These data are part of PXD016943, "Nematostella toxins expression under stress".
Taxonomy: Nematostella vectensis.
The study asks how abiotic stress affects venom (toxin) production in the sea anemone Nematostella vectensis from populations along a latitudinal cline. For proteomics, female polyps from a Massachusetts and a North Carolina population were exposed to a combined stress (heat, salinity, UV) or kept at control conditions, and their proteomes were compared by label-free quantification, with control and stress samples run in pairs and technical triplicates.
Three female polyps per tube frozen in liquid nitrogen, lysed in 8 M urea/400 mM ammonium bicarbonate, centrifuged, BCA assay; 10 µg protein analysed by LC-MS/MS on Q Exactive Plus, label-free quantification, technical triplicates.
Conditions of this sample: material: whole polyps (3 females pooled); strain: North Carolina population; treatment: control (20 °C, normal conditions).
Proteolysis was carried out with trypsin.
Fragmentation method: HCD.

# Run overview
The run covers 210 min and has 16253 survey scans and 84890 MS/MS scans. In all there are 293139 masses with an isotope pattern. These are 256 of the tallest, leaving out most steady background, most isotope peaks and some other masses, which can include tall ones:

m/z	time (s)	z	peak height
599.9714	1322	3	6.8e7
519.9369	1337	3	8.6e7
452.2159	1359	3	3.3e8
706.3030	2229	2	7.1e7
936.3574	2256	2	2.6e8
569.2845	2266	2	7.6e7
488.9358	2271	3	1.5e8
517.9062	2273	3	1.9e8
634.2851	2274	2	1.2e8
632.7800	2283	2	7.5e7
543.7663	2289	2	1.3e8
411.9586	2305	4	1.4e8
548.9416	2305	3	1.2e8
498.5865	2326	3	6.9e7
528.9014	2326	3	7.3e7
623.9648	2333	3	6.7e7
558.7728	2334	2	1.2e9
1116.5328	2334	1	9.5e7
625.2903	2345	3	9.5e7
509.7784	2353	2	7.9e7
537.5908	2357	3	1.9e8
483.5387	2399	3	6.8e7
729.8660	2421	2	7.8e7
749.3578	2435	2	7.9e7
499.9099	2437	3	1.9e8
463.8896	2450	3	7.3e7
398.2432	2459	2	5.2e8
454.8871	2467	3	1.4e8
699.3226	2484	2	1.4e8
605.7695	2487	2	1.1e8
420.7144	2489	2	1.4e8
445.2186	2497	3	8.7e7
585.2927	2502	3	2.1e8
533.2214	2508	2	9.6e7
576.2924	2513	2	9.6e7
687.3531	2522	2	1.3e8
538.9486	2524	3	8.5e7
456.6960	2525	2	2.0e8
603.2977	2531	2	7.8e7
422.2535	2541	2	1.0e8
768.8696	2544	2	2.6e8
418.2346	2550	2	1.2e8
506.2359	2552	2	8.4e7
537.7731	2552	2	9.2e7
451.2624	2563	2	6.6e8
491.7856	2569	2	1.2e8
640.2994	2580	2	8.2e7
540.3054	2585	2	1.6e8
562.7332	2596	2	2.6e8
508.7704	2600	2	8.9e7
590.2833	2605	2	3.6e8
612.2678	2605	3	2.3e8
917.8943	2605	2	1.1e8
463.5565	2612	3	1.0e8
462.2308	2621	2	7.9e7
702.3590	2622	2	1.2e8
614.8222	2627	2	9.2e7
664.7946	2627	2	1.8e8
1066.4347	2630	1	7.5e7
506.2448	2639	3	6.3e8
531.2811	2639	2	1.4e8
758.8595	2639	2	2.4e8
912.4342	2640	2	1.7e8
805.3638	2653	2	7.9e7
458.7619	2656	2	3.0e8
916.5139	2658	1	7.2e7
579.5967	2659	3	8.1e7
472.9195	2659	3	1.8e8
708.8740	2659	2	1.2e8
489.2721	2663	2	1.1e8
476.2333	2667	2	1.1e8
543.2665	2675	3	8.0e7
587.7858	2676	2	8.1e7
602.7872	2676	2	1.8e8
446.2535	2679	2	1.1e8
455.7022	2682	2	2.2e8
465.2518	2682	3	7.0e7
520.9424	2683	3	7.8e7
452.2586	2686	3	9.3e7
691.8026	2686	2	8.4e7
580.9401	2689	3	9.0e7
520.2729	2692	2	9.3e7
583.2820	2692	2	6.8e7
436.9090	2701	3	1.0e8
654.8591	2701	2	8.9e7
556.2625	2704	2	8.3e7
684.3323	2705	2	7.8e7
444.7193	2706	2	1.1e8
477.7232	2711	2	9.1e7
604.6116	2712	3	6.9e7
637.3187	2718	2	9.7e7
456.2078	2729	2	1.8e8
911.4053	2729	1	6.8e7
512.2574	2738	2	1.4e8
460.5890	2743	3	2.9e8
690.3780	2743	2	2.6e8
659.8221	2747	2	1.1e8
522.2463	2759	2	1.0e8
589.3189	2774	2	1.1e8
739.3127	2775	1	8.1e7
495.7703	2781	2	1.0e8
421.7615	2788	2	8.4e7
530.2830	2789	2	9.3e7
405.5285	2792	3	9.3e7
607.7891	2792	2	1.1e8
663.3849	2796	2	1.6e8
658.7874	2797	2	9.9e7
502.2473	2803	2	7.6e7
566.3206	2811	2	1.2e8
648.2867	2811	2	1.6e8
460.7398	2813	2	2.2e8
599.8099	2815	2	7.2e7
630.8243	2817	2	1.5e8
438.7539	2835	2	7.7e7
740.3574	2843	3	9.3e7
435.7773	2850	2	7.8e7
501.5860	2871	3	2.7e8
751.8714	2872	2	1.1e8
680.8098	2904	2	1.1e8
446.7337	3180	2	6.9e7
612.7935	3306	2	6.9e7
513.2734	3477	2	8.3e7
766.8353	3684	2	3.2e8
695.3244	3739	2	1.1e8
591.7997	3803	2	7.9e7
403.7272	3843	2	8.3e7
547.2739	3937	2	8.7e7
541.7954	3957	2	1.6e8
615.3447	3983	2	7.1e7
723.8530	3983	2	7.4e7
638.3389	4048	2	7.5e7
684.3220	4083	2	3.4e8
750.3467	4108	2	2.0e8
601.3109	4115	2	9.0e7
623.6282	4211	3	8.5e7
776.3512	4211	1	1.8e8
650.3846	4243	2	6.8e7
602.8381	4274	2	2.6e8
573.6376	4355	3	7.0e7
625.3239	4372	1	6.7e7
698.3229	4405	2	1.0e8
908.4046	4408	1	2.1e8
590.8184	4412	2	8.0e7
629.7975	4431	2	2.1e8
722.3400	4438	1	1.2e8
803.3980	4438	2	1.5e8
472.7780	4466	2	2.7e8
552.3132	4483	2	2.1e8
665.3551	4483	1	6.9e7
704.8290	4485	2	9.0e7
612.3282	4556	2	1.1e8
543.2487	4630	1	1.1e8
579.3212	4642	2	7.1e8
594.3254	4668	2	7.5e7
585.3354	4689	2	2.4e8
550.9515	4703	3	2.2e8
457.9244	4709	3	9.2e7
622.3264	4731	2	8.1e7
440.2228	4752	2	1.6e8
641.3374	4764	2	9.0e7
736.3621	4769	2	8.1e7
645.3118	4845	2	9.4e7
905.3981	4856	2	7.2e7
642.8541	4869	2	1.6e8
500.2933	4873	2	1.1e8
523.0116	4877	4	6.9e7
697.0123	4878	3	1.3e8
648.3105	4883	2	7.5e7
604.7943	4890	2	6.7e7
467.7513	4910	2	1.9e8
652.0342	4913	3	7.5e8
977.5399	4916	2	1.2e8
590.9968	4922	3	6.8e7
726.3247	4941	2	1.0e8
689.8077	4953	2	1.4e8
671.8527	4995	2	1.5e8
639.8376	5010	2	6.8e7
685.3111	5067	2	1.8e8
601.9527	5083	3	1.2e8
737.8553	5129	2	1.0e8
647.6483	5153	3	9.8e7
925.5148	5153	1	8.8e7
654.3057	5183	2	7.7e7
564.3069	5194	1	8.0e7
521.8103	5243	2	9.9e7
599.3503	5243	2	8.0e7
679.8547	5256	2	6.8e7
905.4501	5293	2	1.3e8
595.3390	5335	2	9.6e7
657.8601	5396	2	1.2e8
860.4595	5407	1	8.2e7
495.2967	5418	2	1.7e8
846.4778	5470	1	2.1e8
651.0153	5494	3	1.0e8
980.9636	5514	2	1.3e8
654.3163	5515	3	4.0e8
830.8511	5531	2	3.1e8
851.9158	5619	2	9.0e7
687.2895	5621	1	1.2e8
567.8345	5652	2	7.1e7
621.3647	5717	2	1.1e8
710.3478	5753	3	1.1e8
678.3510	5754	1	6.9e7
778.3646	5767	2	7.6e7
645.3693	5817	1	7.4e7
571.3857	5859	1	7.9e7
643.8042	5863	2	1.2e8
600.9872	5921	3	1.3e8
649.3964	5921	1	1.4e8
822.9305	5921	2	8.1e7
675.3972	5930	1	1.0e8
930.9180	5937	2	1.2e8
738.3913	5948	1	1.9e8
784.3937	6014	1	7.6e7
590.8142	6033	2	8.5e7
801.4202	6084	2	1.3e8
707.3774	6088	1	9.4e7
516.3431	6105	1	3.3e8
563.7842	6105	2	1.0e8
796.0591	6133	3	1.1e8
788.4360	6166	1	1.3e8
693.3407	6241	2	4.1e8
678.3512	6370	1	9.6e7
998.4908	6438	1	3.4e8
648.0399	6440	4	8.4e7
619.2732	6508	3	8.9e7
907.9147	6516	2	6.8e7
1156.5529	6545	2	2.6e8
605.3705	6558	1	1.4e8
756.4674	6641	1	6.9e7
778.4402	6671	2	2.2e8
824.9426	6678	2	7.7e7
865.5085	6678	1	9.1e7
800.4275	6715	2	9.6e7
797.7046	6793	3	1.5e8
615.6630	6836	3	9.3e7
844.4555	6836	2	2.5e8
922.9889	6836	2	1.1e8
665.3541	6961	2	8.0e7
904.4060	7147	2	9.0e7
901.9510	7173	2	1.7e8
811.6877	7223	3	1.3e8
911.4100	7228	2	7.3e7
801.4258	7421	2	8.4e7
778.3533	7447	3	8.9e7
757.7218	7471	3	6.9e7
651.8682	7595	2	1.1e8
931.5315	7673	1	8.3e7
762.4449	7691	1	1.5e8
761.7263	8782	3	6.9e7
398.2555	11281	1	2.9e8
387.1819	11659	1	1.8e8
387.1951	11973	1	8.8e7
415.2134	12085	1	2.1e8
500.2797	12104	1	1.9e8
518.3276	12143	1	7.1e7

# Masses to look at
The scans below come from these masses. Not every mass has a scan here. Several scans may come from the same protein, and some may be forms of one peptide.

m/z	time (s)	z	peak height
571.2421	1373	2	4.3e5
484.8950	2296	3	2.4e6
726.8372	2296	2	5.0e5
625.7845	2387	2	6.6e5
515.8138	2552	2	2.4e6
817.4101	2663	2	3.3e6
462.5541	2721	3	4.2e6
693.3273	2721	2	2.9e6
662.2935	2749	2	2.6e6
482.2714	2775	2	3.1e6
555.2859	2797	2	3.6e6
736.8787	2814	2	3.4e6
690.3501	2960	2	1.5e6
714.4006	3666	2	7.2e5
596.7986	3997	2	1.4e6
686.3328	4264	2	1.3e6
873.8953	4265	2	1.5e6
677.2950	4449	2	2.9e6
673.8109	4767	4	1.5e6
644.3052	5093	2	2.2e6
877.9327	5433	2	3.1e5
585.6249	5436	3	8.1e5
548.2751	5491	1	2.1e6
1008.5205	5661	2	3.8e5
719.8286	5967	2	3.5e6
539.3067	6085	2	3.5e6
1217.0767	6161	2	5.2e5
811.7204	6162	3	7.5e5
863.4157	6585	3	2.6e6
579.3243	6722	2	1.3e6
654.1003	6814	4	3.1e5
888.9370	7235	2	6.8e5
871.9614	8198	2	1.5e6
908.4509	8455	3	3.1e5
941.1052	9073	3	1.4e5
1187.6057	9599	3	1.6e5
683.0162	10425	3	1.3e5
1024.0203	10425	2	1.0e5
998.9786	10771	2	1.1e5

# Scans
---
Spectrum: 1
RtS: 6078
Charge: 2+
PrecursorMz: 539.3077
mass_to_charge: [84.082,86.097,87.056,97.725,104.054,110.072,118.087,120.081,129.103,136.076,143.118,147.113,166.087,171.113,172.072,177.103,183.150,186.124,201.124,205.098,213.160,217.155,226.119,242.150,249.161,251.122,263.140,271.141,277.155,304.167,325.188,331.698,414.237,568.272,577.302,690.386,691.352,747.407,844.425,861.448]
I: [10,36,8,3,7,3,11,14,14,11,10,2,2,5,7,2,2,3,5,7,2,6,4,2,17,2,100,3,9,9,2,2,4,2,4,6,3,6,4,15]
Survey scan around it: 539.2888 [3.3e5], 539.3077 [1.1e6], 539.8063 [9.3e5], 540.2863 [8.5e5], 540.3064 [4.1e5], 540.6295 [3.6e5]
Sequence: GLKDYLGNVV
Confidence: near certain
Other contenders: -
Labelled peaks: y1+ = 118.09, y2+ = 217.16, b2+ = 171.11, b4+ = 414.24, b5+ = 577.30, b6+ = 690.39, b7+ = 747.41, b8+ = 861.45, b8-NH3+ = 844.43, a2+ = 143.12, int(GNV) = 271.14, K-NH3 immonium = 84.08, L/I immonium = 86.10, N immonium = 87.06, Y immonium = 136.08

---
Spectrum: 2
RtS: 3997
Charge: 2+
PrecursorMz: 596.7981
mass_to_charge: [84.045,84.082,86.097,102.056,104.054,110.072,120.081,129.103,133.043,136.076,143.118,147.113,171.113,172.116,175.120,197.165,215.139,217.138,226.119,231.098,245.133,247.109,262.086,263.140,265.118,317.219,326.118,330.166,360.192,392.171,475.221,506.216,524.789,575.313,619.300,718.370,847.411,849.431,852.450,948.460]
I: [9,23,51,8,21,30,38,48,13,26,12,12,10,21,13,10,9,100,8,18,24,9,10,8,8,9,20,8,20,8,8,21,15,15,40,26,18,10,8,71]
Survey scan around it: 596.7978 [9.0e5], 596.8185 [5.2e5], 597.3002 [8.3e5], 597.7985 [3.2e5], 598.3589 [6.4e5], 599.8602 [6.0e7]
Sequence: MITEVINGC[Carbamidomethyl]R
Confidence: near certain
Other contenders: -
Labelled peaks: y1+ = 175.12, y3+ = 392.17, y4+ = 506.22, y5+ = 619.30, y6+ = 718.37, y7+ = 847.41, y8+ = 948.46, b2+ = 245.13, b4+ = 475.22, a2+ = 217.14, int(IT) = 215.14, int(TE) = 231.10, int(TEV) = 330.17, E-H2O immonium = 84.05, L/I immonium = 86.10, E immonium = 102.06, M immonium = 104.05, C(cam) immonium = 133.04

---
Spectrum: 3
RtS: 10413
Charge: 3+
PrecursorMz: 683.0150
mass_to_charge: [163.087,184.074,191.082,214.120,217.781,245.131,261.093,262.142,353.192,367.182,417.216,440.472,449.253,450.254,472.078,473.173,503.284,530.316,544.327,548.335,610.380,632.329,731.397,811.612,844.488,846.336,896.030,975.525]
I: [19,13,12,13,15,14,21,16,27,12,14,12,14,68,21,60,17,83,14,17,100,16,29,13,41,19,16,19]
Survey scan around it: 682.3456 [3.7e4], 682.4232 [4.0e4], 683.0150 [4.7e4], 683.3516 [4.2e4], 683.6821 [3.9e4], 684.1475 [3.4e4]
Sequence: MELPMEDILMLVEAGIDK
Confidence: very likely
Other contenders: -
Labelled peaks: y2+ = 262.14, y5+ = 503.28, y6+ = 632.33, y7+ = 731.40, y8+ = 844.49, y9+ = 975.53, b2+ = 261.09, b7+ = 846.34, int(PMED) = 473.17

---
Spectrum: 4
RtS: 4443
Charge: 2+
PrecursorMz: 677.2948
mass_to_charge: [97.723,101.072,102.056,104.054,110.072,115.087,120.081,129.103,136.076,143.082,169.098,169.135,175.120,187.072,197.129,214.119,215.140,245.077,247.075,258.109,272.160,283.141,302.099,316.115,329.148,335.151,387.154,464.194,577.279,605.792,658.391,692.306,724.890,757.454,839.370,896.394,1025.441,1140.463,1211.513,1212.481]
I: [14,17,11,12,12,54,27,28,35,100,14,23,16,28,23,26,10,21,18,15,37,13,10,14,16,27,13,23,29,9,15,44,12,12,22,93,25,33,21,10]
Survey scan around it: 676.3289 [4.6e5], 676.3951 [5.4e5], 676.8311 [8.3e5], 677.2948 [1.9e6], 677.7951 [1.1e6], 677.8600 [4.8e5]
Sequence: AAADEGFDLEC[Carbamidomethyl]R
Confidence: near certain
Other contenders: -
Labelled peaks: y1+ = 175.12, y2+ = 335.15, y3+ = 464.19, y4+ = 577.28, y5+ = 692.31, y6+ = 839.37, y7+ = 896.39, y8+ = 1025.44, y9+ = 1140.46, y10+ = 1211.51, b2+ = 143.08, b3+ = 214.12, b4+ = 329.15, a2+ = 115.09, int(AD) = 187.07, int(DE) = 245.08, int(AAD) = 258.11, int(DEG) = 302.10, int(ADE) = 316.12, int(AADE) = 387.15, E immonium = 102.06, F immonium = 120.08

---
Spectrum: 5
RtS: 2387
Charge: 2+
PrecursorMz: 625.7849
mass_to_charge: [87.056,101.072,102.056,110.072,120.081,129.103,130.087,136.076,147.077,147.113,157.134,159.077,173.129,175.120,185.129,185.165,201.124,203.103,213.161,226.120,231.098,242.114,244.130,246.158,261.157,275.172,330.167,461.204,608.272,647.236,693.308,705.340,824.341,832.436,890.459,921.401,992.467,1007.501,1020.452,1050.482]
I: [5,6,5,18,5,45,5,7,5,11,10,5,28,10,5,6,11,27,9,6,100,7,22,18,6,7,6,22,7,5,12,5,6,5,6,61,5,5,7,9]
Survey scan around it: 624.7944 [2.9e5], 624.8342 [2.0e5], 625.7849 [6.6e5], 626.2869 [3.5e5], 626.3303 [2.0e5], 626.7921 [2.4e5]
Sequence: TEVPMSESDQK
Confidence: near certain
Other contenders: -
Labelled peaks: y1+ = 147.11, y2+ = 275.17, y6+ = 693.31, y7+ = 824.34, y8+ = 921.40, y8++ = 461.20, b2+ = 231.10, b3+ = 330.17, y1-H2O+ = 129.10, y1-NH3+ = 130.09, a2+ = 203.10, int(PMSESD) = 647.24, Q immonium = 101.07, E immonium = 102.06

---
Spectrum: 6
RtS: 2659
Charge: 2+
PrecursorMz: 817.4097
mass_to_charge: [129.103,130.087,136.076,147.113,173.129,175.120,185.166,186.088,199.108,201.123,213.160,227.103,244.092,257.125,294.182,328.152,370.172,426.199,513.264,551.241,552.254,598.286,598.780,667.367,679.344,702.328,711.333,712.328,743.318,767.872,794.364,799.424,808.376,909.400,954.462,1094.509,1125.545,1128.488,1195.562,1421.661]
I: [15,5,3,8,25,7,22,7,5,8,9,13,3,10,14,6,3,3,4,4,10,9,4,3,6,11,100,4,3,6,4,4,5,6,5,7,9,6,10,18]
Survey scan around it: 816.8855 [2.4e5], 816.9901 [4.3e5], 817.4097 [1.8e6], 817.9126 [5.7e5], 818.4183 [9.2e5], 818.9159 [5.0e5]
Sequence: VLPETGKDDGQAEFK
Confidence: near certain
Other contenders: -
Labelled peaks: y1+ = 147.11, y2+ = 294.18, y6+ = 679.34, y7+ = 794.36, y8+ = 909.40, y10+ = 1094.51, y11+ = 1195.56, y11++ = 598.29, y13+ = 1421.66, y13++ = 711.33, y14++ = 767.87, b2+ = 213.16, y1-H2O+ = 129.10, y1-NH3+ = 130.09, y13-H2O++ = 702.33, a2+ = 185.17, int(GQ) = 186.09, int(PE-CO) = 199.11, int(PE) = 227.10, int(GQA) = 257.13, int(PET) = 328.15

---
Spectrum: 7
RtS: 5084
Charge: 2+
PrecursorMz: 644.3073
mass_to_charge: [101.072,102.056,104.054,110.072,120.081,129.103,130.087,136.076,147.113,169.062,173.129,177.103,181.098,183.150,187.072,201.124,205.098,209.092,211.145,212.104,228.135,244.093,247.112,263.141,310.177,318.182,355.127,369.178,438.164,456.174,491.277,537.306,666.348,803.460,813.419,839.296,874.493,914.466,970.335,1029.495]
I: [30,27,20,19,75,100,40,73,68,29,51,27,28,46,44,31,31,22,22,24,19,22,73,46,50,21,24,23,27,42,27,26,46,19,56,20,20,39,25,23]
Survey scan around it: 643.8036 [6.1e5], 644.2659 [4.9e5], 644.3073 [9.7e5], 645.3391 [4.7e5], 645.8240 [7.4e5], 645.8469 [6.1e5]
Sequence: EGADTFENLYK isolated at M+1
Confidence: near certain
Other contenders: -
Labelled peaks: y1+ = 147.11, y2+ = 310.18, y4+ = 537.31, y5+ = 666.35, y6+ = 813.42, y7+ = 914.47, y8+ = 1029.50, b2+ = 187.07, y1-H2O+ = 129.10, y1-NH3+ = 130.09, b2-H2O+ = 169.06, b4-H2O+ = 355.13, b5-H2O+ = 456.17, a1+ = 102.06, int(NL) = 228.14, int(EN) = 244.09, F immonium = 120.08, Y immonium = 136.08

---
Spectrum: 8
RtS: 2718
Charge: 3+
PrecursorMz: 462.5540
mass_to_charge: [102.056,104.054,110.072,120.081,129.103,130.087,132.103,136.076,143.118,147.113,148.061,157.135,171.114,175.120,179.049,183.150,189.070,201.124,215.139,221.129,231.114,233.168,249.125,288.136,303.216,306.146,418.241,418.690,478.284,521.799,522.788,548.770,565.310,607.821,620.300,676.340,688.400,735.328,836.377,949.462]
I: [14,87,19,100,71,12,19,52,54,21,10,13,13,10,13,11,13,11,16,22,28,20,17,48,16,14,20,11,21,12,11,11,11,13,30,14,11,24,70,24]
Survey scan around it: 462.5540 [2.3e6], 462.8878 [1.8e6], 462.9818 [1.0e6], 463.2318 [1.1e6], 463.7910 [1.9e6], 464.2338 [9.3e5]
Sequence: MGTFITDSDDRK
Confidence: near certain
Other contenders: -
Labelled peaks: y1+ = 147.11, y2+ = 303.22, y3+ = 418.24, y5+ = 620.30, y6+ = 735.33, y7+ = 836.38, y7++ = 418.69, y8+ = 949.46, y9++ = 548.77, b2+ = 189.07, y1-H2O+ = 129.10, y1-NH3+ = 130.09, int(IT) = 215.14, int(TF-CO) = 221.13, int(TF-H2O) = 231.11, int(TF) = 249.13, int(GTF-H2O) = 288.14, int(GTF) = 306.15, M immonium = 104.05, F immonium = 120.08

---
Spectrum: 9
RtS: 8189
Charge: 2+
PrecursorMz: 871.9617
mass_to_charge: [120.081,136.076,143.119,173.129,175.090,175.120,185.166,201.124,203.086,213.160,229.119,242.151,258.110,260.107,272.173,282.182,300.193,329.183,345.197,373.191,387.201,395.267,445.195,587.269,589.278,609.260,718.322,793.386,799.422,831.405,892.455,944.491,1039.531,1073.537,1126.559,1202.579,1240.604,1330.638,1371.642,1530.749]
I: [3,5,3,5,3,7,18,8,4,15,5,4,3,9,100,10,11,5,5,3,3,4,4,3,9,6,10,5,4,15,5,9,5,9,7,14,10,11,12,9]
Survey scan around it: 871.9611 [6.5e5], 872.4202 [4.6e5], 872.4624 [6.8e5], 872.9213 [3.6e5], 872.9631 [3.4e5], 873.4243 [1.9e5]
Sequence: IVSLQEEILEAMDPR
Confidence: near certain
Other contenders: -
Labelled peaks: y1+ = 175.12, y2+ = 272.17, y3+ = 387.20, y5+ = 589.28, y6+ = 718.32, y7+ = 831.41, y8+ = 944.49, y9+ = 1073.54, y10+ = 1202.58, y11+ = 1330.64, y13+ = 1530.75, b2+ = 213.16, b3+ = 300.19, b7+ = 799.42, b3-H2O+ = 282.18, b4-H2O+ = 395.27, a2+ = 185.17, int(SL-CO) = 173.13, int(AM-CO) = 175.09, int(SL) = 201.12, int(AM) = 203.09, int(LQ) = 242.15, int(QE) = 258.11, int(SLQ) = 329.18

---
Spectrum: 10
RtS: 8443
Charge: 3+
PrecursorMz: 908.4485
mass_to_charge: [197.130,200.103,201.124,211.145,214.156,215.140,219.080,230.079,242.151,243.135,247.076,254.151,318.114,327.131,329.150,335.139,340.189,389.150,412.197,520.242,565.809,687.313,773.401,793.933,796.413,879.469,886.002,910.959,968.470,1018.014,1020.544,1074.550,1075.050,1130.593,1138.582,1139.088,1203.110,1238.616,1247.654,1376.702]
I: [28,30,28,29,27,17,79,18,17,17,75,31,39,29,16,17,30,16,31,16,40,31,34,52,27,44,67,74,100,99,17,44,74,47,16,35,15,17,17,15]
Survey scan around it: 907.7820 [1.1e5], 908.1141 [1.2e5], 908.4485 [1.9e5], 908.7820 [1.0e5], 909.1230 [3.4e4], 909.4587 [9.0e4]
Sequence: DMAQQLVDFQGSVGDGIEVVMGGGRR isolated at M+2
Confidence: very likely
Other contenders: -
Labelled peaks: y11+ = 1130.59, y11++ = 565.81, y16++ = 773.40, y18++ = 910.96, y19++ = 968.47, y20++ = 1018.01, y21++ = 1074.55, y22++ = 1138.58, b2+ = 247.08, b3+ = 318.11, b6+ = 687.31, y5-NH3++ = 243.14, a2+ = 219.08, int(AQ) = 200.10, int(QL-CO) = 214.16, int(GDG) = 230.08, int(QL) = 242.15, y21++ 13C = 1075.05, y22++ 13C = 1139.09

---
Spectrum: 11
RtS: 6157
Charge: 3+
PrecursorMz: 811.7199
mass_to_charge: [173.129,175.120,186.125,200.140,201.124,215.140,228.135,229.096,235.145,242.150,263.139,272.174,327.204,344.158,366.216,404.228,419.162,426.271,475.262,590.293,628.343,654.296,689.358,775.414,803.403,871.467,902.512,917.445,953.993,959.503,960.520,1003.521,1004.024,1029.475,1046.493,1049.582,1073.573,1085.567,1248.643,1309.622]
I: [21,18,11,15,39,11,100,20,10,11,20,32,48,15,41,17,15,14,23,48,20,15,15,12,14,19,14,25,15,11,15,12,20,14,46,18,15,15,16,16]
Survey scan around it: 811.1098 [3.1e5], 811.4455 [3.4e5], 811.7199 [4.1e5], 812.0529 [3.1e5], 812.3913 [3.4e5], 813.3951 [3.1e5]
Sequence: ATNGIEEMTLNNVENNVDATQR
Confidence: very likely
Other contenders: -
Labelled peaks: y1+ = 175.12, y3+ = 404.23, y4+ = 475.26, y5+ = 590.29, y6+ = 689.36, y7+ = 803.40, y8+ = 917.45, y9+ = 1046.49, b4+ = 344.16, y9-NH3+ = 1029.48

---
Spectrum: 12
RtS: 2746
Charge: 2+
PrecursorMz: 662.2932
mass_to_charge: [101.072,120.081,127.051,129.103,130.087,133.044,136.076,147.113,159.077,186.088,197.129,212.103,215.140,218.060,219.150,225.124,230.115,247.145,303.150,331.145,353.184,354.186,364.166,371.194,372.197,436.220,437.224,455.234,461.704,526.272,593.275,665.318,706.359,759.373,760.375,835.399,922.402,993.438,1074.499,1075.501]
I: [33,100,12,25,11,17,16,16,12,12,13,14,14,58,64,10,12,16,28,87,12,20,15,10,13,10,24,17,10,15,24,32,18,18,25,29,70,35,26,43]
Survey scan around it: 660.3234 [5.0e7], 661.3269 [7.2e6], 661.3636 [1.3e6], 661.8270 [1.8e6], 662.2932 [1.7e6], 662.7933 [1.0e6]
Sequence: C[Carbamidomethyl]GIAPC[Carbamidomethyl]PEYEK
Confidence: near certain
Other contenders: -
Labelled peaks: y1+ = 147.11, y5+ = 665.32, y7+ = 922.40, y7++ = 461.70, y8+ = 993.44, b2+ = 218.06, b3+ = 331.15, y1-H2O+ = 129.10, y1-NH3+ = 130.09, a1+ = 133.04, a3+ = 303.15, Y immonium = 136.08

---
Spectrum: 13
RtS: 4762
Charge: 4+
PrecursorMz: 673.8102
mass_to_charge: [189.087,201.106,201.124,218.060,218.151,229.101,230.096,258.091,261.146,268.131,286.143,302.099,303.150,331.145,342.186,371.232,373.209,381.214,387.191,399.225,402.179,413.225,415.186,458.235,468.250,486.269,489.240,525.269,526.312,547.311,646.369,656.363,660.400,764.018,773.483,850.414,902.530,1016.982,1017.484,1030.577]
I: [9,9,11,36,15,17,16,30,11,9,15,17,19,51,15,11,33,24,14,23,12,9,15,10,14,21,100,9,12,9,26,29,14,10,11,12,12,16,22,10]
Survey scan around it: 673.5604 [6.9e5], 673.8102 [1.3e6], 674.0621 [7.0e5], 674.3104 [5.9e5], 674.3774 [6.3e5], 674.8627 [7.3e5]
Sequence: C[Carbamidomethyl]GIAPC[Carbamidomethyl]PEYEKLNGDHPVC[Carbamidomethyl]FEAK isolated at M+1
Confidence: very likely
Other contenders: C[Carbamidomethyl]GIAPC[Carbamidomethyl]PEYEKLN[Deamidated]GDHPVC[Carbamidomethyl]FEAK (long shot)
Labelled peaks for the first candidate: y2+ = 218.15, y7+ = 850.41, y17++ = 1016.98, y19+++ = 764.02, b2+ = 218.06, b3+ = 331.15, b4+ = 402.18, y2-NH3+ = 201.12, a3+ = 303.15, int(EKL) = 371.23, y17++ 13C = 1017.48

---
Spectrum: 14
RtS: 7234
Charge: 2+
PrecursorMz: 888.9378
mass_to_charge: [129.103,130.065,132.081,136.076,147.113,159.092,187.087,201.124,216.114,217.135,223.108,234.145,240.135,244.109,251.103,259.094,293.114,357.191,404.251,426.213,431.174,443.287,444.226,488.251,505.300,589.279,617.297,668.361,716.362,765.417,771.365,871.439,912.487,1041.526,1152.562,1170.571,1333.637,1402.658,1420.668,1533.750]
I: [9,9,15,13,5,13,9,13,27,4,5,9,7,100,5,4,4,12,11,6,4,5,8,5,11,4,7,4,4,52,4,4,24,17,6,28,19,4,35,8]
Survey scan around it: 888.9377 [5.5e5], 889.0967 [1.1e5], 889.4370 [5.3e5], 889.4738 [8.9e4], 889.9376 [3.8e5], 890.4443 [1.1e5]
Sequence: GWLSYEEFPYTGLSK
Confidence: near certain
Other contenders: -
Labelled peaks: y1+ = 147.11, y2+ = 234.15, y4+ = 404.25, y5+ = 505.30, y6+ = 668.36, y7+ = 765.42, y8+ = 912.49, y9+ = 1041.53, y10+ = 1170.57, y11+ = 1333.64, y12+ = 1420.67, y13+ = 1533.75, b2+ = 244.11, b3+ = 357.19, b4+ = 444.23, y1-H2O+ = 129.10, y10-H2O+ = 1152.56, y12-H2O+ = 1402.66, b4-H2O+ = 426.21, b5-H2O+ = 589.28, a2+ = 216.11, int(LS) = 201.12, int(SY-CO) = 223.11, int(SY) = 251.10, int(EE) = 259.09, int(YE) = 293.11, Y immonium = 136.08, W immonium = 159.09

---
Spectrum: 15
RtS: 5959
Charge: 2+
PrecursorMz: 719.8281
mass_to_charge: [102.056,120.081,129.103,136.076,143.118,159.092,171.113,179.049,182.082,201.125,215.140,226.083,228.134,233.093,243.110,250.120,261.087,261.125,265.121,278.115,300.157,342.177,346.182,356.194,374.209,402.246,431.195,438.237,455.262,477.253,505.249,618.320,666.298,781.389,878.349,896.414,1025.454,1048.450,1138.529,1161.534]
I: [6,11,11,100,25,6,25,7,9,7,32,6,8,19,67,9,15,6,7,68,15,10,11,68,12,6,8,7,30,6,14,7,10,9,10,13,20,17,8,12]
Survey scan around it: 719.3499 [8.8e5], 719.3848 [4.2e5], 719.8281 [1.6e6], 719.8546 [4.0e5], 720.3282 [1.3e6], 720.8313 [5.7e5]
Sequence: YNLGIGDHWSNY
Confidence: very likely
Other contenders: -
Labelled peaks: y1+ = 182.08, y7+ = 878.35, y9+ = 1048.45, y10+ = 1161.53, b2+ = 278.12, b6+ = 618.32, b2-NH3+ = 261.09, b4-NH3+ = 431.20, a2+ = 250.12, int(GIG) = 228.13, Y immonium = 136.08, W immonium = 159.09

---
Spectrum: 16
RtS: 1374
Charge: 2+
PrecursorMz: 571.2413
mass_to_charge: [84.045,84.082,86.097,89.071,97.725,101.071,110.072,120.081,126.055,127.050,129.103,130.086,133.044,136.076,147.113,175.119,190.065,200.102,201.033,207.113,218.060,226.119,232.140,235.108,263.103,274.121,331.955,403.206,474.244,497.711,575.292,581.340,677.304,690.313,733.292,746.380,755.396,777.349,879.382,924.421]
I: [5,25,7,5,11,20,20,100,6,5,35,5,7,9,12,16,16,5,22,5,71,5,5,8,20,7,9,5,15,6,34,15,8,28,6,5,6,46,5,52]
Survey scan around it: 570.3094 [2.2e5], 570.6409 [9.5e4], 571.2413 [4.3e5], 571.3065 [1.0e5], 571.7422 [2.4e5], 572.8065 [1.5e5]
Sequence: GC[Carbamidomethyl]FSDTANNR
Confidence: near certain
Other contenders: -
Labelled peaks: y1+ = 175.12, y3+ = 403.21, y4+ = 474.24, y5+ = 575.29, y6+ = 690.31, y7+ = 777.35, y8+ = 924.42, b2+ = 218.06, a2+ = 190.07, int(FS-CO) = 207.11, int(FS) = 235.11, F immonium = 120.08, C(cam) immonium = 133.04

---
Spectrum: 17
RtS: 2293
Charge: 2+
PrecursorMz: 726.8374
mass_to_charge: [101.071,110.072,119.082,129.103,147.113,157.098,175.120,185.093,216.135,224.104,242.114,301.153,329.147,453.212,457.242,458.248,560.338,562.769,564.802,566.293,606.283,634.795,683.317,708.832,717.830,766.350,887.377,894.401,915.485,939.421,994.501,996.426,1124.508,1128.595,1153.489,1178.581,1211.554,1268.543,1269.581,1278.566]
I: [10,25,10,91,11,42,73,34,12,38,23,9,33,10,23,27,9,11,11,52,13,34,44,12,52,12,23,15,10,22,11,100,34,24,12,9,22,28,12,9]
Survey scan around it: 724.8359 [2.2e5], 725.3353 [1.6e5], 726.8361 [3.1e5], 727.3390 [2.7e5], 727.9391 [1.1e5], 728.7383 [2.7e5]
Sequence: SPGSKGEEDIYDR
Confidence: near certain
Other contenders: -
Labelled peaks: y1+ = 175.12, y3+ = 453.21, y4+ = 566.29, y7+ = 939.42, y8+ = 996.43, y9+ = 1124.51, y9++ = 562.77, y10+ = 1211.55, y10++ = 606.28, y11++ = 634.80, y12++ = 683.32, b2+ = 185.09, b3+ = 242.11, b4+ = 329.15, b5+ = 457.24, b9+ = 887.38, b12+ = 1278.57, b3-H2O+ = 224.10, a2+ = 157.10, a4+ = 301.15, precursor-H2O++ = 717.83, int(SK) = 216.14

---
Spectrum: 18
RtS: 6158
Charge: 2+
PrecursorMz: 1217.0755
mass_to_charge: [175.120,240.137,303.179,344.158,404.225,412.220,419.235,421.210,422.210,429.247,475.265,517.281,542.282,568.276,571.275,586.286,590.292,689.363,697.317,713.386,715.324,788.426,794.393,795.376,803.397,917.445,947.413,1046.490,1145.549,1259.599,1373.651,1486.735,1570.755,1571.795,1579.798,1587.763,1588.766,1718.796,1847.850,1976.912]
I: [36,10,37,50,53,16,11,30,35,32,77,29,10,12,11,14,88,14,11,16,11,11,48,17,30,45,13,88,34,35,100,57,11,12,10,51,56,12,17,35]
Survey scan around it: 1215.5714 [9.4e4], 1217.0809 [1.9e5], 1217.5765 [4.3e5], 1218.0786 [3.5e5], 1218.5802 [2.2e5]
The same neutral mass as scan 11, at another charge and at about the same time. The peaks in common include scan 11's y1+, y3+, y4+, y5+, y6+, y7+, y8+ and y9+.
Sequence: ATNGIEEMTLNNVENNVDATQR
Confidence: near certain
Other contenders: -
Labelled peaks: y1+ = 175.12, y2+ = 303.18, y3+ = 404.23, y4+ = 475.27, y5+ = 590.29, y6+ = 689.36, y7+ = 803.40, y8+ = 917.45, y9+ = 1046.49, y10+ = 1145.55, y11+ = 1259.60, y12+ = 1373.65, y13+ = 1486.74, y14+ = 1587.76, y14++ = 794.39, y15+ = 1718.80, y16+ = 1847.85, y17+ = 1976.91, b4+ = 344.16, b6+ = 586.29, b7+ = 715.32, b9+ = 947.41, y14-NH3+ = 1570.76, b6-H2O+ = 568.28, b7-H2O+ = 697.32, y14+ 13C = 1588.77

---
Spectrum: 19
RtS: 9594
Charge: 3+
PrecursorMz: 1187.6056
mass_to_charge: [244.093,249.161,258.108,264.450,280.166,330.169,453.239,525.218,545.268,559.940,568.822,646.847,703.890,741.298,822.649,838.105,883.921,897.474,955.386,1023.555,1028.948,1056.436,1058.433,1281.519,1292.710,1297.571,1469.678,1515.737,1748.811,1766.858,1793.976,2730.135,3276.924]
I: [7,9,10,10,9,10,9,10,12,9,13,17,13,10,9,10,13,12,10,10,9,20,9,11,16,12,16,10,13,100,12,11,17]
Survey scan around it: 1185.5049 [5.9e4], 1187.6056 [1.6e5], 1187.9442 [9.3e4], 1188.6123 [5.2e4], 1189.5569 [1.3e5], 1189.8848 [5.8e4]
Sequence: IPSLVNNLGDLSSLEQLPSLTAQITDVTDSC[Carbamidomethyl]MK isolated at M+1
Confidence: very likely
Other contenders: IPSLVNNLGDLSSLEQ[Deamidated]LPSLTAQITDVTDSC[Carbamidomethyl]MK (long shot)
Labelled peaks for the first candidate: y4+ = 525.22, y6+ = 741.30, y8+ = 955.39, y9+ = 1056.44, y11+ = 1297.57, y13+ = 1469.68, y16+ = 1766.86, y16++ = 883.92, b10+ = 1023.56, b17+ = 1793.98, y16-H2O+ = 1748.81, b3-H2O+ = 280.17, b13-H2O+ = 1292.71, int(EQ) = 258.11, int(SLE) = 330.17

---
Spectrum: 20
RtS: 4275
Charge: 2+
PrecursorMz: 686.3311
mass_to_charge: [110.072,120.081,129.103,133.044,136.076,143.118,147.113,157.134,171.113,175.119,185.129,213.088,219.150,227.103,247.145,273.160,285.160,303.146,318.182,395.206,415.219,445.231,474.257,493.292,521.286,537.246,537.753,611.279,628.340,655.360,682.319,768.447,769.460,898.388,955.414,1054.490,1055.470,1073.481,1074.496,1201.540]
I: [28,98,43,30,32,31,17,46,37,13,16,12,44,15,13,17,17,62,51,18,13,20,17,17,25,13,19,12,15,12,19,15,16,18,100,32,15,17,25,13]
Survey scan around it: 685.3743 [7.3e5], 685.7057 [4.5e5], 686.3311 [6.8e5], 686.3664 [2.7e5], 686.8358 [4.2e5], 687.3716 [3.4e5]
Sequence: VNEFGVSYAEEK
Confidence: long shot
Other contenders: -
Labelled peaks: y1+ = 147.11, y1-H2O+ = 129.10, F immonium = 120.08, Y immonium = 136.08

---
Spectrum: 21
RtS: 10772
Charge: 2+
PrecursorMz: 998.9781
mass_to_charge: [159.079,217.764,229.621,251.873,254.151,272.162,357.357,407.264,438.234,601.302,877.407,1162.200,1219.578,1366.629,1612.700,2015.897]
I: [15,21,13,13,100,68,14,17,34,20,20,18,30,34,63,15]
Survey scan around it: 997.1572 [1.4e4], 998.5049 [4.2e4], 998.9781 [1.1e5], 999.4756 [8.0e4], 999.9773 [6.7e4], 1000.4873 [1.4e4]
Sequence: ASLLDMFDQVFEYSFGK
Confidence: near certain
Other contenders: -
Labelled peaks: y4+ = 438.23, y5+ = 601.30, y7+ = 877.41, y10+ = 1219.58, y11+ = 1366.63, y13+ = 1612.70, b2+ = 159.08, b3+ = 272.16, b3-H2O+ = 254.15

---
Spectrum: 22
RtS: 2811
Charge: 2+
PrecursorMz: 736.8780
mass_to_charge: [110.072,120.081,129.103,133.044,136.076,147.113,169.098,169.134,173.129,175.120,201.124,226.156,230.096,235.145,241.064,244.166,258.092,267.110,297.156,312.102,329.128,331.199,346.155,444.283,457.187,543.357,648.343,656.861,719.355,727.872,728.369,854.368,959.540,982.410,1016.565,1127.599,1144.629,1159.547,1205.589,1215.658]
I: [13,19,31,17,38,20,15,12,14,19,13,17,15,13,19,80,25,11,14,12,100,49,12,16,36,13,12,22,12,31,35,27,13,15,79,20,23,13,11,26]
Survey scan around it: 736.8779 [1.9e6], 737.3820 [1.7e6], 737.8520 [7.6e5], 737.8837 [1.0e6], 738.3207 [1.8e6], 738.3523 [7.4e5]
Sequence: C[Carbamidomethyl]PAQGTDTVVLSPK
Confidence: near certain
Other contenders: -
Labelled peaks: y1+ = 147.11, y2+ = 244.17, y3+ = 331.20, y4+ = 444.28, y5+ = 543.36, y9+ = 959.54, y10+ = 1016.57, y11+ = 1144.63, y12+ = 1215.66, y13++ = 656.86, b2+ = 258.09, b3+ = 329.13, b4+ = 457.19, y1-H2O+ = 129.10, y2-H2O+ = 226.16, y11-NH3+ = 1127.60, y13-NH3++ = 648.34, a1+ = 133.04, a2+ = 230.10, precursor-H2O++ = 727.87, precursor-NH3++ = 728.37, int(PA) = 169.10, int(TV-CO) = 173.13, int(TV) = 201.12, int(PAQ) = 297.16

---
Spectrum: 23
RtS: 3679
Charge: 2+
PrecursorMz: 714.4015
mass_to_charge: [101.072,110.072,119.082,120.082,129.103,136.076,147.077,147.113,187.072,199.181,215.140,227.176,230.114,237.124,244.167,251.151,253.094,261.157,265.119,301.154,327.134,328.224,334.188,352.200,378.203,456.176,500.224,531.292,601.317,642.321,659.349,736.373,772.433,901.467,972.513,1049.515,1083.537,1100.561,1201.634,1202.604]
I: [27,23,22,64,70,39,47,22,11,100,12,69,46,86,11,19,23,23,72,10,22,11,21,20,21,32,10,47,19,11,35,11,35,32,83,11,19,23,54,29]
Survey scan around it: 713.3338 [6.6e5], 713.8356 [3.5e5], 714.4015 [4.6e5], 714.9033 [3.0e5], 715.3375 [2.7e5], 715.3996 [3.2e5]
Sequence: LLTQAEIQGNVNK
Confidence: near certain
Other contenders: -
Labelled peaks: y1+ = 147.11, y2+ = 261.16, y5+ = 531.29, y6+ = 659.35, y7+ = 772.43, y8+ = 901.47, y9+ = 972.51, y10+ = 1100.56, y11++ = 601.32, b2+ = 227.18, b3+ = 328.22, y1-H2O+ = 129.10, y6-NH3+ = 642.32, y7-NH3++ = 378.20, y10-NH3+ = 1083.54, a2+ = 199.18, int(LT) = 215.14, int(TQ) = 230.11, int(TQA) = 301.15, Q immonium = 101.07

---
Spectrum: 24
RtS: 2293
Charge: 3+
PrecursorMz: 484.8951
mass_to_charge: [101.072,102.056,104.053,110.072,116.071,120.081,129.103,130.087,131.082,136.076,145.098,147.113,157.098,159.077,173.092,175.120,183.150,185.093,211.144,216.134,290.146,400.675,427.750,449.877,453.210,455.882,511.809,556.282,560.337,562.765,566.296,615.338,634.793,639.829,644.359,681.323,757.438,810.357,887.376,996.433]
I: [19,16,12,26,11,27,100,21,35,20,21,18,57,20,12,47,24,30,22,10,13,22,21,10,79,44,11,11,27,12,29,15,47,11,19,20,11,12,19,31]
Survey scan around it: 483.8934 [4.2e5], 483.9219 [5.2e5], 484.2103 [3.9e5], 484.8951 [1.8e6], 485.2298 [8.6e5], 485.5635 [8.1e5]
Same neutral mass as scan 17, at another charge and at about the same time. Recurring here: scan 17's b2+, b9+, y1+, y3+, y4+, y8+, y9++ and y11++.
Sequence: SPGSKGEEDIYDR
Confidence: near certain
Other contenders: -
Labelled peaks: y1+ = 175.12, y2+ = 290.15, y3+ = 453.21, y4+ = 566.30, y5+ = 681.32, y6+ = 810.36, y8+ = 996.43, y9++ = 562.77, y11++ = 634.79, y12+++ = 455.88, b2+ = 185.09, b9+ = 887.38, a2+ = 157.10, int(SK) = 216.13, E immonium = 102.06, Y immonium = 136.08

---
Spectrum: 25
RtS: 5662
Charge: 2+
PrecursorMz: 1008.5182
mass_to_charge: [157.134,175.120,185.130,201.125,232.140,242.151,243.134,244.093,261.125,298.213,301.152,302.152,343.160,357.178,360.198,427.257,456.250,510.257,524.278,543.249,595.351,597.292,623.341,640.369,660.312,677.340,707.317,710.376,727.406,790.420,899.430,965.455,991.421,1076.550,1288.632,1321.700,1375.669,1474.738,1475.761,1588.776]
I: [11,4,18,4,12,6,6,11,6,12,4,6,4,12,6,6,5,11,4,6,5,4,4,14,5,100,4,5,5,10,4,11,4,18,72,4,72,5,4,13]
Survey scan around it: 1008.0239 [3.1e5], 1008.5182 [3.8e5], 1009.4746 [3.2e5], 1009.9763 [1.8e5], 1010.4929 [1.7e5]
Sequence: AILENVSPDGTQLPGYQGR isolated at M+1
Confidence: near certain
Other contenders: -
Labelled peaks: y1+ = 175.12, y2+ = 232.14, y3+ = 360.20, y6+ = 677.34, y7+ = 790.42, y10+ = 1076.55, y12+ = 1288.63, y13+ = 1375.67, y14+ = 1474.74, y15+ = 1588.78, b2+ = 185.13, b3+ = 298.21, b4+ = 427.26, b6+ = 640.37, b7+ = 727.41, y6-NH3+ = 660.31, b5-NH3+ = 524.28, b6-NH3+ = 623.34, b7-NH3+ = 710.38, b15-NH3+ = 1475.76, a2+ = 157.13, int(QL) = 242.15, int(LE) = 243.13, int(EN) = 244.09, int(NVS) = 301.15, int(ENV) = 343.16, int(LEN) = 357.18, int(LENV) = 456.25

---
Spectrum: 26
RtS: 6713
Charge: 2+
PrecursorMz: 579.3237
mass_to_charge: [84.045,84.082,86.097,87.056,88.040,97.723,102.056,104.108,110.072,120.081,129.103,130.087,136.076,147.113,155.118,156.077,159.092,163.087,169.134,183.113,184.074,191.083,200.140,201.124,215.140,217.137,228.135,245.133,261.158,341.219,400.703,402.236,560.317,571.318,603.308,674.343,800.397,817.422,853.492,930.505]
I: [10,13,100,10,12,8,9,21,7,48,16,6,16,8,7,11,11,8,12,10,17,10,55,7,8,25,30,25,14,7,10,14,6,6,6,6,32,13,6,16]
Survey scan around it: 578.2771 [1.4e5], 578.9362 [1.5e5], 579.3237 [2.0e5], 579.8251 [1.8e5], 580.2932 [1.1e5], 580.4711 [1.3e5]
Sequence: NLIQEWLNK
Confidence: near certain
Other contenders: -
Labelled peaks: y1+ = 147.11, y2+ = 261.16, y4+ = 560.32, y6+ = 817.42, y7+ = 930.51, b2+ = 228.14, b3+ = 341.22, y1-H2O+ = 129.10, y1-NH3+ = 130.09, y6-NH3+ = 800.40, y6-NH3++ = 400.70, a1+ = 87.06, a2+ = 200.14, E-H2O immonium = 84.05, K-NH3 immonium = 84.08, L/I immonium = 86.10, E immonium = 102.06, W immonium = 159.09

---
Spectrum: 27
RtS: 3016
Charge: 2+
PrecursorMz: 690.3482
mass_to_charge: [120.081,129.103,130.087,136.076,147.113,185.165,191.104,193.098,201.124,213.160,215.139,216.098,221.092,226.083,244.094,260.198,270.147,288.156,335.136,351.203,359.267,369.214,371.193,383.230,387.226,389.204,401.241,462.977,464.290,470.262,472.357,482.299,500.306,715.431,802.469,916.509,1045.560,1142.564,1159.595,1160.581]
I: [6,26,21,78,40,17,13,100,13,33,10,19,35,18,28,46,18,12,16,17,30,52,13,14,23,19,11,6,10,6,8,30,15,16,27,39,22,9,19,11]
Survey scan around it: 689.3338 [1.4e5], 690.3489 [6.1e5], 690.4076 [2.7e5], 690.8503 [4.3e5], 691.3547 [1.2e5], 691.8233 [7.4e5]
Sequence: GYNENSNEIVLK
Confidence: near certain
Other contenders: -
Labelled peaks: y1+ = 147.11, y2+ = 260.20, y3+ = 359.27, y4+ = 472.36, y6+ = 715.43, y7+ = 802.47, y8+ = 916.51, y9+ = 1045.56, y10+ = 1159.60, b2+ = 221.09, b3+ = 335.14, y1-H2O+ = 129.10, y1-NH3+ = 130.09, y10-NH3+ = 1142.56, a2+ = 193.10, int(IV-CO) = 185.17, int(IV) = 213.16, int(NE-CO) = 216.10, int(NE-H2O) = 226.08, int(NE) = 244.09, Y immonium = 136.08

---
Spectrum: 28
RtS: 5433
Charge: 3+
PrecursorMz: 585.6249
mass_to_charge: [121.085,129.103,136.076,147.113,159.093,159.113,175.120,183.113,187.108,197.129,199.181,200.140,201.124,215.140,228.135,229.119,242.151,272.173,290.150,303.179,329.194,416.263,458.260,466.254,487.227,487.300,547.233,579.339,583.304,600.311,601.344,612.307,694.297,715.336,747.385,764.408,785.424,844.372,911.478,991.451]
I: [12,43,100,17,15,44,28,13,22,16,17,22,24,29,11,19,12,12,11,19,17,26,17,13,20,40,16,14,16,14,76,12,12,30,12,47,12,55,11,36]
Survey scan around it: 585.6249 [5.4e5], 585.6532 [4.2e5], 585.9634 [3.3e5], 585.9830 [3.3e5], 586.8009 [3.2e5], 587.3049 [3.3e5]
Sequence: TRDNIDEFYNALQR
Confidence: near certain
Other contenders: -
Labelled peaks: y1+ = 175.12, y2+ = 303.18, y3+ = 416.26, y4+ = 487.30, y5+ = 601.34, y6+ = 764.41, y7+ = 911.48, b4+ = 487.23, b5+ = 600.31, b6+ = 715.34, b8+ = 991.45, y6-NH3+ = 747.39, int(NI-CO) = 200.14, int(ID-CO) = 201.12, int(NI) = 228.14, int(ID) = 229.12, int(LQ) = 242.15, Y immonium = 136.08

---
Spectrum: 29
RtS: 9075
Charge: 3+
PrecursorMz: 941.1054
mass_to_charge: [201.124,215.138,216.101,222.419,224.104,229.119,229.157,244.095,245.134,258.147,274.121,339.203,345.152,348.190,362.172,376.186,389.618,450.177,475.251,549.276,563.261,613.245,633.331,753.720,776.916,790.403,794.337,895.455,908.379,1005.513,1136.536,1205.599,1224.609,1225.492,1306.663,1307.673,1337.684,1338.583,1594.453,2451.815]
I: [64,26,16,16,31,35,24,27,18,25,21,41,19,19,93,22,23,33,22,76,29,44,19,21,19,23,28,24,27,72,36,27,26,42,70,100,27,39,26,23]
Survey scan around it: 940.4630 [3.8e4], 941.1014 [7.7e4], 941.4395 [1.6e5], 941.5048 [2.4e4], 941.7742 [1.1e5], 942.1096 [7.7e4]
Sequence: ERETYDNMADLFSIMNTLQC[Carbamidomethyl]LEK
Confidence: very likely
Other contenders: -
Labelled peaks: y4+ = 549.28, y6+ = 790.40, y8+ = 1005.51, y9+ = 1136.54, b6+ = 794.34, b7+ = 908.38, b10+ = 1225.49, b10++ = 613.25, b11+ = 1338.58, y2-H2O+ = 258.15, int(DLF) = 376.19

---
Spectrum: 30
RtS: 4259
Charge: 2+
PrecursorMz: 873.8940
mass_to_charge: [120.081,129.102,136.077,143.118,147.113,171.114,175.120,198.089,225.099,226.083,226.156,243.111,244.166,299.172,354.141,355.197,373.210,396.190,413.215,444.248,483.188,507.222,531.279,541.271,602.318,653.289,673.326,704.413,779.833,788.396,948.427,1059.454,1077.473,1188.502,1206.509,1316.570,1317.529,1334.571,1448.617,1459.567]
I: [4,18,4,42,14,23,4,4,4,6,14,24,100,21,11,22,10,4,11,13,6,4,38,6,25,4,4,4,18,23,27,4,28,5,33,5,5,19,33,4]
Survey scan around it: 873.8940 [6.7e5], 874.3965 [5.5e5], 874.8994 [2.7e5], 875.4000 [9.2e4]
Sequence: GIQNQEEC[Carbamidomethyl]WASAEPK
Confidence: near certain
Other contenders: -
Labelled peaks: y1+ = 147.11, y2+ = 244.17, y3+ = 373.21, y4+ = 444.25, y5+ = 531.28, y6+ = 602.32, y7+ = 788.40, y8+ = 948.43, y9+ = 1077.47, y10+ = 1206.51, y11+ = 1334.57, y12+ = 1448.62, b2+ = 171.11, b3+ = 299.17, b4+ = 413.22, b5+ = 541.27, y1-H2O+ = 129.10, y2-H2O+ = 226.16, y3-H2O+ = 355.20, y9-H2O+ = 1059.45, y10-H2O+ = 1188.50, y11-H2O+ = 1316.57, y13-H2O++ = 779.83, b4-NH3+ = 396.19, b6-NH3+ = 653.29, a2+ = 143.12, int(QN) = 243.11

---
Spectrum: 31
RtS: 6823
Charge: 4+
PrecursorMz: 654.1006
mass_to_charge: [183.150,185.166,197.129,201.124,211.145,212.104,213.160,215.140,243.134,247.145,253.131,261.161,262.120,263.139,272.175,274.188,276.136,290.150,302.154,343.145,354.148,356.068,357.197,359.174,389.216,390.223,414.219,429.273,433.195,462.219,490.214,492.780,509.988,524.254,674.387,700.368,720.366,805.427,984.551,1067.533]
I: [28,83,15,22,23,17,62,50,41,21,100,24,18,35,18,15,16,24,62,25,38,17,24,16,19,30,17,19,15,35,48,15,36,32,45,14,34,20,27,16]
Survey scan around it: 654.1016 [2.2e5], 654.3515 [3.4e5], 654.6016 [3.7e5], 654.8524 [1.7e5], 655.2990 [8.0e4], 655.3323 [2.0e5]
Sequence: IVLEPLEC[Carbamidomethyl]FLDDGKPNLKEEVR
Confidence: toss-up
Other contenders: -
Labelled peaks: y2+ = 274.19, y8+ = 984.55, y8++ = 492.78, y12++ = 700.37, y18+++ = 720.37, b2+ = 213.16, a2+ = 185.17

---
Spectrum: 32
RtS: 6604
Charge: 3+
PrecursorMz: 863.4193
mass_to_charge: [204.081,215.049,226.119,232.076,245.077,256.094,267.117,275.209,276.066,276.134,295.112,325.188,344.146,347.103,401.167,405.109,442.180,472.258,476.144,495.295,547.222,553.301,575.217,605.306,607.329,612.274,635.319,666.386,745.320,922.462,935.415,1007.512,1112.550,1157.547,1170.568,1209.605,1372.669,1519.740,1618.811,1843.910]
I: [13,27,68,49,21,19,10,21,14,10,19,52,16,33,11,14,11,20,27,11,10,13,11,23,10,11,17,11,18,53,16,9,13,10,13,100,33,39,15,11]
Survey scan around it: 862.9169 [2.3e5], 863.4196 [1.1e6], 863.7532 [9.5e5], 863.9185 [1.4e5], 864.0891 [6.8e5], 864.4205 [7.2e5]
Sequence: AC[Carbamidomethyl]DEVGLPQVFYPETTDIYDKK
Confidence: near certain
Other contenders: -
Labelled peaks: y2+ = 275.21, y4+ = 553.30, y5+ = 666.39, y9+ = 1112.55, y10+ = 1209.61, y10++ = 605.31, y11+ = 1372.67, y12+ = 1519.74, y13+ = 1618.81, y15+ = 1843.91, y15++ = 922.46, y17++ = 1007.51, b2+ = 232.08, b3+ = 347.10, b4+ = 476.14, b5+ = 575.22, b7+ = 745.32, y20-NH3++ = 1170.57, a2+ = 204.08, a5+ = 547.22, int(PQ) = 226.12, int(DE) = 245.08, int(C[Carbamidomethyl]D) = 276.07, int(PQV) = 325.19, int(DEV) = 344.15, int(DEVG) = 401.17, int(C[Carbamidomethyl]DE) = 405.11, int(PQVF) = 472.26, int(PQVFY) = 635.32

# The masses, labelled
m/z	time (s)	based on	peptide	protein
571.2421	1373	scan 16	GC[Carbamidomethyl]FSDTANNR	Uncharacterized protein (A7S971)
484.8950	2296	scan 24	SPGSKGEEDIYDR	Calponin-homology (CH) domain-containing protein (A7SXE6)
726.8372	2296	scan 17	SPGSKGEEDIYDR	Calponin-homology (CH) domain-containing protein (A7SXE6)
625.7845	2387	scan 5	TEVPMSESDQK	Uncharacterized protein (A7SZJ7)
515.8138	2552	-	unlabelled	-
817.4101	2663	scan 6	VLPETGKDDGQAEFK	Uncharacterized protein (A7S971)
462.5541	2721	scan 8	MGTFITDSDDRK	Uncharacterized protein (A7S971)
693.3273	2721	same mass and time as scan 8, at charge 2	MGTFITDSDDRK	Uncharacterized protein (A7S971)
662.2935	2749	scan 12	C[Carbamidomethyl]GIAPC[Carbamidomethyl]PEYEK	Uncharacterized protein (A7S971)
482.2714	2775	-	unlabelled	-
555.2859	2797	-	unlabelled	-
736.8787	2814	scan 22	C[Carbamidomethyl]PAQGTDTVVLSPK	Uncharacterized protein (A7SCG8)
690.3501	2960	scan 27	GYNENSNEIVLK	Uncharacterized protein (A7S971)
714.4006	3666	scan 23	LLTQAEIQGNVNK	Calponin-homology (CH) domain-containing protein (A7SXE6)
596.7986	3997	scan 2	MITEVINGC[Carbamidomethyl]R	Uncharacterized protein (A7SCG8)
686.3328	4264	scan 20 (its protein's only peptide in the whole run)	VNEFGVSYAEEK (only a guess)	Lipid scramblase CLPTM1L (A7STD2), if the peptide is right (rests on one peptide)
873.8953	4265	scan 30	GIQNQEEC[Carbamidomethyl]WASAEPK	Uncharacterized protein (A7S971)
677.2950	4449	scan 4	AAADEGFDLEC[Carbamidomethyl]R	Uncharacterized protein (A7SCG8)
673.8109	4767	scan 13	C[Carbamidomethyl]GIAPC[Carbamidomethyl]PEYEKLNGDHPVC[Carbamidomethyl]FEAK isolated at M+1	Uncharacterized protein (A7S971)
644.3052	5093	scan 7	EGADTFENLYK isolated at M+1	Uncharacterized protein (A7SCG8)
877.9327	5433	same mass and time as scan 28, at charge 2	TRDNIDEFYNALQR	Uncharacterized protein (A7SCG8)
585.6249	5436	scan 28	TRDNIDEFYNALQR	Uncharacterized protein (A7SCG8)
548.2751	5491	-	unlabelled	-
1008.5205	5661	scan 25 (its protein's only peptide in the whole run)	AILENVSPDGTQLPGYQGR isolated at M+1	N-acylglucosamine 2-epimerase (A7SET6) (rests on one peptide)
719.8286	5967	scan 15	YNLGIGDHWSNY	Uncharacterized protein (A7S971)
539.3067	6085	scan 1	GLKDYLGNVV	Uncharacterized protein (A7S971)
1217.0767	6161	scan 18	ATNGIEEMTLNNVENNVDATQR	Uncharacterized protein (A7SCG8)
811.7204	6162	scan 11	ATNGIEEMTLNNVENNVDATQR	Uncharacterized protein (A7SCG8)
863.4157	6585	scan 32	AC[Carbamidomethyl]DEVGLPQVFYPETTDIYDKK	Calponin-homology (CH) domain-containing protein (A7SXE6)
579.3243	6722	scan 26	NLIQEWLNK	alkaline phosphatase (A7RSL3)
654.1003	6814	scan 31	IVLEPLEC[Carbamidomethyl]FLDDGKPNLKEEVR (uncertain)	Uncharacterized protein (A7SZJ7), if the peptide is right
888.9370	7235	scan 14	GWLSYEEFPYTGLSK	alkaline phosphatase (A7RSL3)
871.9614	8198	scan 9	IVSLQEEILEAMDPR	Uncharacterized protein (A7SCG8)
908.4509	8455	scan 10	DMAQQLVDFQGSVGDGIEVVMGGGRR isolated at M+2	alkaline phosphatase (A7RSL3)
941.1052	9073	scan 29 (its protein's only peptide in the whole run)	ERETYDNMADLFSIMNTLQC[Carbamidomethyl]LEK	Vacuolar protein sorting-associated protein 28 homolog (A7RWG8) (rests on one peptide)
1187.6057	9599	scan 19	IPSLVNNLGDLSSLEQLPSLTAQITDVTDSC[Carbamidomethyl]MK isolated at M+1	Uncharacterized protein (A7SCG8)
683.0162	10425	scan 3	MELPMEDILMLVEAGIDK	Uncharacterized protein (A7SCG8)
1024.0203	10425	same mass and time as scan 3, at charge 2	MELPMEDILMLVEAGIDK	Uncharacterized protein (A7SCG8)
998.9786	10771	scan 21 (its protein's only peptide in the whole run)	ASLLDMFDQVFEYSFGK	N-acylglucosamine 2-epimerase (A7SET6) (rests on one peptide)

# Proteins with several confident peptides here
- Scans 1, 6, 8, 12, 13, 15, 16, 27 and 30: 9 peptides of Uncharacterized protein (NEMVEDRAFT_v1g208719, A7S971). These scans cover residues 24-43, 70-84, 102-113, 216-238, 300-326 and 337-348 of its 393 residues.
- Scans 2, 3, 4, 7, 9, 11, 18, 19, 22 and 28: 9 peptides of Uncharacterized protein (NEMVEDRAFT_v1g244297, A7SCG8). These scans cover residues 146-159, 167-181, 200-221, 418-450, 465-485, 517-528, 571-584 and 595-612 of its 624 residues.
- Scans 10, 14 and 26: 3 peptides of alkaline phosphatase (NEMVEDRAFT_v1g162264, A7RSL3). These scans cover residues 89-103, 209-234 and 258-266 of its 545 residues.
- Scans 17, 23, 24 and 32: 3 peptides of Calponin-homology (CH) domain-containing protein (NEMVEDRAFT_v1g136666, A7SXE6). These scans cover residues 99-120 and 254-279 of its 376 residues.
- Scans 21 and 25: 2 peptides of N-acylglucosamine 2-epimerase (NEMVEDRAFT_v1g230044, A7SET6). These scans cover residues 222-240 and 331-347 of its 412 residues.